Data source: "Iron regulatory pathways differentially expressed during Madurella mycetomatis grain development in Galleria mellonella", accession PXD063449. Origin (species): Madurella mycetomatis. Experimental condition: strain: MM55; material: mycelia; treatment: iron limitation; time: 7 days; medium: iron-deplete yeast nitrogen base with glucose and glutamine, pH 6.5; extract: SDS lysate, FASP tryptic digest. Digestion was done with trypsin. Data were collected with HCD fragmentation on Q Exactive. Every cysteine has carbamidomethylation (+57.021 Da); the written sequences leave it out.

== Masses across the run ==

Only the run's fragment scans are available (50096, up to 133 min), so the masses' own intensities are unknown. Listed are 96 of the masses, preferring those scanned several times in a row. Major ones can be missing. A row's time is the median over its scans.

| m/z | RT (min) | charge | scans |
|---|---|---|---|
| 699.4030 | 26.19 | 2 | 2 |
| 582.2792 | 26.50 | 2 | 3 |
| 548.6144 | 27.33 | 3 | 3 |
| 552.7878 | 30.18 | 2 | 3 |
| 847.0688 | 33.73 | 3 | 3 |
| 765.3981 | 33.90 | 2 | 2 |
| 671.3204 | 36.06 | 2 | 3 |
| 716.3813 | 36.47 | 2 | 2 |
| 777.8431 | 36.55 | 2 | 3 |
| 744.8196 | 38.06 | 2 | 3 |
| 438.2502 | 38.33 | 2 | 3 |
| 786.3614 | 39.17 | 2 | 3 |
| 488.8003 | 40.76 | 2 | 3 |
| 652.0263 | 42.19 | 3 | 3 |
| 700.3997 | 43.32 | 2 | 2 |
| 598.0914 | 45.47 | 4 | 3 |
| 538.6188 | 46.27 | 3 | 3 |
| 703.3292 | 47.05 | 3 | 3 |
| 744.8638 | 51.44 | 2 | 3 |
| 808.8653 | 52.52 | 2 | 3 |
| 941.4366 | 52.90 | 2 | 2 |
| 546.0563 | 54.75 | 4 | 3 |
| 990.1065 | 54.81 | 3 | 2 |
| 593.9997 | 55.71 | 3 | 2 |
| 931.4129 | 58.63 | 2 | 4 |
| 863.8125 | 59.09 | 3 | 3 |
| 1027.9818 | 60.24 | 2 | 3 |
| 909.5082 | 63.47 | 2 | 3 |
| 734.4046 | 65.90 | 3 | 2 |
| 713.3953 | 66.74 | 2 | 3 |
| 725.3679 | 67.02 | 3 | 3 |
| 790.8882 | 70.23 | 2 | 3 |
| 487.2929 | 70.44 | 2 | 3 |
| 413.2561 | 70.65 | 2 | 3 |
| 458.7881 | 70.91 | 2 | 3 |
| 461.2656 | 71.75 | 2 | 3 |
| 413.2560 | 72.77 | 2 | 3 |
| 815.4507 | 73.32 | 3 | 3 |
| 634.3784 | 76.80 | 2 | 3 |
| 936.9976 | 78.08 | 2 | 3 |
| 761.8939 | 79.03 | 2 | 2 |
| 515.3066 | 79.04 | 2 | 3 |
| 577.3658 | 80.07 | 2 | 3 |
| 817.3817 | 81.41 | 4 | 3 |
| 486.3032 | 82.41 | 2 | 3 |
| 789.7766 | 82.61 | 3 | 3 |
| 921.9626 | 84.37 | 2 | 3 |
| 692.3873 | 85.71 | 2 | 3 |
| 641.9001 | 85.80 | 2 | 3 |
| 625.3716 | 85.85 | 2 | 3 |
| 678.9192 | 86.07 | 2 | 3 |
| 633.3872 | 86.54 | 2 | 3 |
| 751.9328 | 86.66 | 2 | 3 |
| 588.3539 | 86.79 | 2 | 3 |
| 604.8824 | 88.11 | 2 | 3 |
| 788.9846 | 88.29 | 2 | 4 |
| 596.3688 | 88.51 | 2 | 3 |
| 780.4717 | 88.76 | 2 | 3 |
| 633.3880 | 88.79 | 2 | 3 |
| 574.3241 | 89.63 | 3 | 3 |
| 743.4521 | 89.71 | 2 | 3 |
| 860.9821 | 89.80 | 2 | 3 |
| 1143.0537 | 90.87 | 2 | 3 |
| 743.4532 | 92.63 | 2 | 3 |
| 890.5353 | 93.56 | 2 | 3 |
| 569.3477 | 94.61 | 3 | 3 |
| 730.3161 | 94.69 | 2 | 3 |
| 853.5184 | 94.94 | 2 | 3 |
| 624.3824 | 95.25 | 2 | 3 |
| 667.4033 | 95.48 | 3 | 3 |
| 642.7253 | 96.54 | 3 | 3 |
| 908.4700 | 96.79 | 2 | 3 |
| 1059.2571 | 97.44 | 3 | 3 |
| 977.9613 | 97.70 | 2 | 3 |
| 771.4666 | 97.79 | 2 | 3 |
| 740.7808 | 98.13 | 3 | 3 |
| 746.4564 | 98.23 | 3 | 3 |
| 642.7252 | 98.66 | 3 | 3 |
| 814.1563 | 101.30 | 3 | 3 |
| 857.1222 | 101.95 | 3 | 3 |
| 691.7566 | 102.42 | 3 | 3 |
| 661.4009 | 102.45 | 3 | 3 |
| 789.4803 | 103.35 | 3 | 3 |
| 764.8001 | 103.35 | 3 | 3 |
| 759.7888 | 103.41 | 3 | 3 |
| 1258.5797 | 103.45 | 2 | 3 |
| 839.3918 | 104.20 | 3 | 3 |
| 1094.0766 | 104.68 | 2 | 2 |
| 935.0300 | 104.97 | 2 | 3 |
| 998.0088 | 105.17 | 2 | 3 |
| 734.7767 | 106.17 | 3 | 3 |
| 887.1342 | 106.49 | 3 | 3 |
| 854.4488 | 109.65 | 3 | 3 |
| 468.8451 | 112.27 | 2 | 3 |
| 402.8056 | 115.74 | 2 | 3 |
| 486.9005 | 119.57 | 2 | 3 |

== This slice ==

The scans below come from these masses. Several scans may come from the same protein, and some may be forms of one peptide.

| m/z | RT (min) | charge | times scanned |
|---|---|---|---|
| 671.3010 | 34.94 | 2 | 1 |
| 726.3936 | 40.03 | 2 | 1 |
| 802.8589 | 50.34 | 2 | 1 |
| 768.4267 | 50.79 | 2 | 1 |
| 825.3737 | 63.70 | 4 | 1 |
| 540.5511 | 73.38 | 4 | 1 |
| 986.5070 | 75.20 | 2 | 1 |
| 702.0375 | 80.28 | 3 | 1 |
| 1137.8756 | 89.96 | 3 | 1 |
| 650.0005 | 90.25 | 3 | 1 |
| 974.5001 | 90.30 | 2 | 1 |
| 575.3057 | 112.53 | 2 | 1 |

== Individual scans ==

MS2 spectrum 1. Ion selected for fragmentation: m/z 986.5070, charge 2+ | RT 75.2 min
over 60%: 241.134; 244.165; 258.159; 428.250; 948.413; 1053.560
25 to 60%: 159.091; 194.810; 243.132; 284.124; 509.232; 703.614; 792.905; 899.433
Likeliest peptide: WVYDLELPADGSVVPSPK (confidence 60%); other (confidence 40%)
Source protein: Thiamine pyrophosphokinase (MMYC01_205238, A0A175W1N1), if the peptide is right
Peak annotations: 159.091 -> imm W, 243.132 -> int(LE), 244.165 -> y2, 258.159 -> a2, 284.124 -> int(PAD), 428.250 -> y4, 1053.560 -> y11

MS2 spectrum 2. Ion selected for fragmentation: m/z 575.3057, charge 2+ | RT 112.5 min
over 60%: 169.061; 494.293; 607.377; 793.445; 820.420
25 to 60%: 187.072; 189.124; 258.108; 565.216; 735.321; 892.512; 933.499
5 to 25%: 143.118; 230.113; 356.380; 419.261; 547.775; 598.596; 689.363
Likeliest peptide: no confident match

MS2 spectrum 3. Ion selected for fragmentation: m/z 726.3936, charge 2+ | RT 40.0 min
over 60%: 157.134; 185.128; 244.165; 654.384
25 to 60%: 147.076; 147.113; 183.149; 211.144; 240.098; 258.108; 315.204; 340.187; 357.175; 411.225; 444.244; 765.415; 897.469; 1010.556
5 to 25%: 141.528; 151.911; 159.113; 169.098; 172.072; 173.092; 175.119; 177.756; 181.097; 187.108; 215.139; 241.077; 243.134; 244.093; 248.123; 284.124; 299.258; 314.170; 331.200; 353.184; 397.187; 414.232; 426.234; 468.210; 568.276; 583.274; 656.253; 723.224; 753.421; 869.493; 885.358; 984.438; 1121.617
Likeliest peptide: ALEQLDQPIEAPK (confidence 99%)
Source protein: Transcription factor BYE1 (MMYC01_200474, A0A175WHQ5)
Peak annotations: 147.113 -> y1, 157.134 -> a2, 169.098 -> int(AP), 183.149 -> int(PI-CO), 185.128 -> b2, 211.144 -> int(PI), 215.139 -> int(LE-CO), 240.098 -> int(EQ-H2O), 243.134 -> int(LE), 244.093 -> int(DQ), 244.165 -> y2, 258.108 -> int(EQ), 314.170 -> b3, 315.204 -> y3, 340.187 -> int(PIE), 357.175 -> int(QLD), 411.225 -> int(PIEA), 426.234 -> y4-H2O, 444.244 -> y4, 654.384 -> y6, 765.415 -> y7-NH3, 897.469 -> y8, 1010.556 -> y9

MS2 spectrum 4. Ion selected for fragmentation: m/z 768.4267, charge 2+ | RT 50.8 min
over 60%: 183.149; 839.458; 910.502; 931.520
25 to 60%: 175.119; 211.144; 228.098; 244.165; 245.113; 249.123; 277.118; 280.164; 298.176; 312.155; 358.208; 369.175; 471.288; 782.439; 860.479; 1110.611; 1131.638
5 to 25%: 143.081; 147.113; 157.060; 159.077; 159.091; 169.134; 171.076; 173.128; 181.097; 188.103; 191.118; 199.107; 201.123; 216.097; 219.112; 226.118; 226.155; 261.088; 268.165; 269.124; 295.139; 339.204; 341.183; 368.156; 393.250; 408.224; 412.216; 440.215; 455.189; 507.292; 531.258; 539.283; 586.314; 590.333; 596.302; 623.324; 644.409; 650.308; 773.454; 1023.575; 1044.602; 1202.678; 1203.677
Likeliest peptide: NTPISIAGPVDINPK (confidence 99%)
Source protein: Thiamine pyrophosphokinase (MMYC01_205238, A0A175W1N1)
Peak annotations: 147.113 -> y1, 188.103 -> a2, 216.097 -> b2, 226.118 -> int(AGP), 226.155 -> y2-H2O, 244.165 -> y2, 280.164 -> int(PIS-H2O), 295.139 -> b3-H2O, 298.176 -> int(PIS), 312.155 -> int(PVD), 339.204 -> int(IAGP), 341.183 -> y3-NH3, 358.208 -> y3, 369.175 -> int(GPVD), 408.224 -> b4-H2O, 440.215 -> int(DINP), 471.288 -> y4, 539.283 -> int(PVDIN), 586.314 -> y5, 782.439 -> y7, 839.458 -> y8, 910.502 -> y9, 1023.575 -> y10, 1110.611 -> y11

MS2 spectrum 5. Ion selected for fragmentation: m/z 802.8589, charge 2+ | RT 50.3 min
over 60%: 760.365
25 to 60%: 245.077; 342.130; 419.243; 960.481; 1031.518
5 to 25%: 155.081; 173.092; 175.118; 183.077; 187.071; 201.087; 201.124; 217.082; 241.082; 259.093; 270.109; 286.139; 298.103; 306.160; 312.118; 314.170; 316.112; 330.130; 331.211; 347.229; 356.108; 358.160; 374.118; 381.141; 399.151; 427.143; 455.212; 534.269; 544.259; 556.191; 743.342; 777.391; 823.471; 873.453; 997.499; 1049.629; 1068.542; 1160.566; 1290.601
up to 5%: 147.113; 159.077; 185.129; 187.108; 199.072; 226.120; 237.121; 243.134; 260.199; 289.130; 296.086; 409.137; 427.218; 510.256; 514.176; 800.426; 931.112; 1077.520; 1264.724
Likeliest peptide: EADEEASLPEDIMR (confidence 99%)
Source protein: Thiamine pyrophosphokinase (MMYC01_205238, A0A175W1N1)
Peak annotations: 159.077 -> int(AS), 173.092 -> a2, 175.118 -> y1, 183.077 -> b2-H2O, 187.071 -> int(AD), 201.087 -> b2, 201.124 -> int(SL), 217.082 -> int(DE-CO), 241.082 -> int(EE-H2O), 245.077 -> int(DE), 259.093 -> int(EE), 289.130 -> y2-NH3, 298.103 -> b3-H2O, 306.160 -> y2, 312.118 -> int(EEA-H2O), 316.112 -> b3, 330.130 -> int(EEA), 342.130 -> int(PED), 356.108 -> int(DEE-H2O), 358.160 -> int(EDI), 374.118 -> int(DEE), 419.243 -> y3, 427.143 -> b4-H2O, 427.218 -> int(SLPE), 455.212 -> int(LPED), 534.269 -> y4, 556.191 -> b5-H2O, 743.342 -> y6-NH3, 760.365 -> y6, 873.453 -> y7, 960.481 -> y8, 1031.518 -> y9, 1160.566 -> y10

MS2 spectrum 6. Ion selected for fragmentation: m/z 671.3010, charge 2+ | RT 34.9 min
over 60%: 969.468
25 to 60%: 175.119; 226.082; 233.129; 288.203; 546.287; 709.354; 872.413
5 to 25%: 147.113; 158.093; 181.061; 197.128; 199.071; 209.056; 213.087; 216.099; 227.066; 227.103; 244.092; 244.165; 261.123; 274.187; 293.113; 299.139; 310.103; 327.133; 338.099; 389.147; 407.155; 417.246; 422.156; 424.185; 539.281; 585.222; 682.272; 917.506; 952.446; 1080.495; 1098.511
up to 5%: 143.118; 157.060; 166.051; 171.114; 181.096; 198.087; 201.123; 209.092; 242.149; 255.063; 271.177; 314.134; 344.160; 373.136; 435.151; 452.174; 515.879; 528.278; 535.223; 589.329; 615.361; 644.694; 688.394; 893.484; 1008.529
Likeliest peptide: ENEPYYEELR (confidence 99%)
Source protein: Thiamine pyrophosphokinase (MMYC01_205238, A0A175W1N1)
Peak annotations: 158.093 -> y1-NH3, 175.119 -> y1, 209.092 -> int(EP-H2O), 216.099 -> a2, 226.082 -> b2-H2O, 227.066 -> b2-NH3, 227.103 -> int(EP), 233.129 -> int(PY-CO), 244.092 -> b2, 261.123 -> int(PY), 271.177 -> y2-NH3, 288.203 -> y2, 293.113 -> int(YE), 299.139 -> int(YY-CO), 327.133 -> int(YY), 373.136 -> b3, 417.246 -> y3, 422.156 -> int(YEE), 424.185 -> int(PYY), 452.174 -> b4-H2O, 528.278 -> y4-H2O, 546.287 -> y4, 585.222 -> int(YYEE), 682.272 -> int(PYYEE), 709.354 -> y5, 872.413 -> y6, 952.446 -> y7-NH3, 969.468 -> y7, 1080.495 -> y8-H2O, 1098.511 -> y8

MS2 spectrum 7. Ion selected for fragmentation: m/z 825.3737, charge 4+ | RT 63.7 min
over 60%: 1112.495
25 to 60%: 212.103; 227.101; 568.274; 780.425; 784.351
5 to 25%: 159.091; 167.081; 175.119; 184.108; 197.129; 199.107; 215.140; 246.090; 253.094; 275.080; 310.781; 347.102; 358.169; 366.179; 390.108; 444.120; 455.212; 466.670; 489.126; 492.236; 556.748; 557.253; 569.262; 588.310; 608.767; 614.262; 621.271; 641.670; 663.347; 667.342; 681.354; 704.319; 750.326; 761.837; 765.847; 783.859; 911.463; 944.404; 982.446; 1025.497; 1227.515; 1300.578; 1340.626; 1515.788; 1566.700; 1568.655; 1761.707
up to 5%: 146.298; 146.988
Likeliest peptide: LTTHDLVMNCDAFPNPEIDPAGHEEWMR selected as M+3 (confidence 98%)
Source protein: Thiamine pyrophosphokinase (MMYC01_205238, A0A175W1N1)
Peak annotations: 159.091 -> imm W, 175.119 -> y1, 184.108 -> int(PN-CO), 197.129 -> b2-H2O, 199.107 -> int(PE-CO), 212.103 -> int(PN), 215.140 -> b2, 227.101 -> int(PE), 246.090 -> int(MN), 253.094 -> int(HD), 275.080 -> int(NC), 347.102 -> int(CDA), 366.179 -> int(HDL), 390.108 -> int(NCD), 455.212 -> int(PEID), 492.236 -> y3, 556.748 -> y9++, 557.253 -> y9++ isotope, 568.274 -> b5, 614.262 -> y10++, 621.271 -> y4, 663.347 -> b6-H2O, 681.354 -> b6, 704.319 -> y18+++, 750.326 -> y5, 780.425 -> b7, 783.859 -> y13++, 911.463 -> b8, 944.404 -> y7, 1025.497 -> b9, 1112.495 -> y9, 1227.515 -> y10, 1300.578 -> b11, 1340.626 -> y11, 1566.700 -> y13

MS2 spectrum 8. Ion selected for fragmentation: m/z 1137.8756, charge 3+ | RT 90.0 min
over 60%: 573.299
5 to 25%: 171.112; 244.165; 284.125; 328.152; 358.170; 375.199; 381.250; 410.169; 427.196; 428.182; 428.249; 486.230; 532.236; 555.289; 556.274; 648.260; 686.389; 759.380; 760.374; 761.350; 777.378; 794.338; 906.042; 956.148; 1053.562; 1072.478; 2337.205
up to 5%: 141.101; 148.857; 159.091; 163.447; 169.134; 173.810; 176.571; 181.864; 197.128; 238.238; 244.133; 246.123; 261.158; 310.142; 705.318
Likeliest peptide: SGGEPGYIYPECQWVYDLELPADGSVVPSPK selected as M+2 (confidence 60%); other (confidence 40%)
Source protein: Thiamine pyrophosphokinase (MMYC01_205238, A0A175W1N1), if the peptide is right
Peak annotations: 159.091 -> imm W, 244.165 -> y2, 410.169 -> b5-H2O, 428.182 -> b5, 428.249 -> y4, 648.260 -> b7, 761.350 -> b8, 1053.562 -> y11

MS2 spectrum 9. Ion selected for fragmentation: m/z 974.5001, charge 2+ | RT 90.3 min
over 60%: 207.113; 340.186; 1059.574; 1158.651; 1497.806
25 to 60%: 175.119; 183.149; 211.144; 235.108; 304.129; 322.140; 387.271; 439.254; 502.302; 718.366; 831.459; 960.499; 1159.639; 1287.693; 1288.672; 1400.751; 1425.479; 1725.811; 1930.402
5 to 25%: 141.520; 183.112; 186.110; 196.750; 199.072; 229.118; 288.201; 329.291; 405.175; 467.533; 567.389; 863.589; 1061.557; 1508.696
Likeliest peptide: SFSEPLEVVELSEDVLR (confidence 99%)
Source protein: F-box protein YLR352W (MMYC01_209089, A0A175VSW3)
Peak annotations: 175.119 -> y1, 183.149 -> int(PL-CO), 207.113 -> a2, 211.144 -> int(PL), 229.118 -> int(EV), 235.108 -> b2, 288.201 -> y2, 304.129 -> b3-H2O, 322.140 -> b3, 340.186 -> int(EPL), 387.271 -> y3, 439.254 -> int(PLEV), 502.302 -> y4, 718.366 -> y6, 831.459 -> y7, 960.499 -> y8, 1059.574 -> y9, 1158.651 -> y10, 1287.693 -> y11, 1400.751 -> y12, 1497.806 -> y13

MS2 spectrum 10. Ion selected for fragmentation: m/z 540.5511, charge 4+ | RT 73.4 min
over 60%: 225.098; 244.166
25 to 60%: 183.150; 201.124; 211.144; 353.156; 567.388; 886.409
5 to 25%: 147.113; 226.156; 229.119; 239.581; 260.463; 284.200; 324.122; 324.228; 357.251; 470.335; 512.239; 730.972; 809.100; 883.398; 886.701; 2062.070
Likeliest peptide: SHQLFSADHITELLPLLPK (confidence 99%)
Source protein: F-box protein YLR352W (MMYC01_209089, A0A175VSW3)
Peak annotations: 147.113 -> y1, 183.150 -> int(LP-CO), 211.144 -> int(LP), 225.098 -> b2, 226.156 -> y2-H2O, 244.166 -> y2, 284.200 -> y5++, 324.228 -> int(LLP), 353.156 -> b3, 357.251 -> y3, 470.335 -> y4, 512.239 -> b9++, 567.388 -> y5, 886.409 -> b8

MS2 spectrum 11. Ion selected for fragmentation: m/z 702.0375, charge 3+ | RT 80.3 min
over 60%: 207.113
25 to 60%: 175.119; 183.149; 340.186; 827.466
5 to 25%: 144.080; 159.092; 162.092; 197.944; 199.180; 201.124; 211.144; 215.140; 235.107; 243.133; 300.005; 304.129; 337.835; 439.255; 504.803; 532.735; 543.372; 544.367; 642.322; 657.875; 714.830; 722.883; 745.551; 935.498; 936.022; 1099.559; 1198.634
Against scan 9, the neutral mass is about 156.11 Da heavier. Recurring here: scan 9's b2 and y1. Shifted by that mass: that scan's y3 to 543.372 (y4 here).
Likeliest peptide: SFSEPLEVVELSEDVLRR (confidence 90%)
Source protein: F-box protein YLR352W (MMYC01_209089, A0A175VSW3)
Peak annotations: 175.119 -> y1, 183.149 -> int(PL-CO), 201.124 -> int(LS), 207.113 -> a2, 211.144 -> int(PL), 215.140 -> int(LE-CO), 235.107 -> b2, 243.133 -> int(LE), 304.129 -> b3-H2O, 340.186 -> int(EPL), 439.255 -> int(PLEV), 543.372 -> y4, 657.875 -> y11++, 827.466 -> y14++, 935.498 -> y16++, 1099.559 -> y9-NH3, 1198.634 -> y10-NH3

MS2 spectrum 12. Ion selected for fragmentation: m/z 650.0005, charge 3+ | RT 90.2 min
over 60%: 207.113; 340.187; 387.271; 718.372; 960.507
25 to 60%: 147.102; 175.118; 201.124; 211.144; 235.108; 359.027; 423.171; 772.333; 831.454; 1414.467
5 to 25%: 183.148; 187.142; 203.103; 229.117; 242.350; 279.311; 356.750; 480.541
The same neutral mass as scan 9, at another charge and at about the same time. Recurring here: scan 9's b2, y1, y3, y6, y7 and y8.
Likeliest peptide: SFSEPLEVVELSEDVLR (confidence 90%)
Source protein: F-box protein YLR352W (MMYC01_209089, A0A175VSW3)
Peak annotations: 175.118 -> y1, 183.148 -> int(PL-CO), 201.124 -> int(LS), 207.113 -> a2, 211.144 -> int(PL), 229.117 -> int(EV), 235.108 -> b2, 340.187 -> int(EPL), 387.271 -> y3, 718.372 -> y6, 831.454 -> y7, 960.507 -> y8

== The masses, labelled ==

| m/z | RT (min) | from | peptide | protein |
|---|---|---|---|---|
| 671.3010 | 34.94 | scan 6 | ENEPYYEELR | Thiamine pyrophosphokinase (A0A175W1N1) |
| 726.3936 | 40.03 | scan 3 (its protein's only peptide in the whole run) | ALEQLDQPIEAPK | Transcription factor BYE1 (A0A175WHQ5) (rests on one peptide) |
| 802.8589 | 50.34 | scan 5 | EADEEASLPEDIMR | Thiamine pyrophosphokinase (A0A175W1N1) |
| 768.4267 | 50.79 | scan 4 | NTPISIAGPVDINPK | Thiamine pyrophosphokinase (A0A175W1N1) |
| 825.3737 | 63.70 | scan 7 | LTTHDLVMNCDAFPNPEIDPAGHEEWMR selected as M+3 | Thiamine pyrophosphokinase (A0A175W1N1) |
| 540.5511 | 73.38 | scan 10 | SHQLFSADHITELLPLLPK | F-box protein YLR352W (A0A175VSW3) |
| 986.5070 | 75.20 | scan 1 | WVYDLELPADGSVVPSPK (uncertain) | Thiamine pyrophosphokinase (A0A175W1N1), if the peptide is right |
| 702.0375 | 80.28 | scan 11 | SFSEPLEVVELSEDVLRR | F-box protein YLR352W (A0A175VSW3) |
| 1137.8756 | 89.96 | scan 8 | SGGEPGYIYPECQWVYDLELPADGSVVPSPK selected as M+2 (uncertain) | Thiamine pyrophosphokinase (A0A175W1N1), if the peptide is right |
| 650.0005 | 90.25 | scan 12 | SFSEPLEVVELSEDVLR | F-box protein YLR352W (A0A175VSW3) |
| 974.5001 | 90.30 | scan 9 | SFSEPLEVVELSEDVLR | F-box protein YLR352W (A0A175VSW3) |
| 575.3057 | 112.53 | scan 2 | unknown | - |

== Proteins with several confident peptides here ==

- Scans 4, 5, 6 and 7: 4 peptides of Thiamine pyrophosphokinase (MMYC01_205238, A0A175W1N1). These scans cover residues 6-33, 62-76, 204-217 and 311-320 of its 344 residues. Scans 1 and 8 may belong here too.
- Scans 9, 10, 11 and 12: 3 peptides of F-box protein YLR352W (MMYC01_209089, A0A175VSW3). These scans cover residues 408-426 and 518-535 of its 605 residues.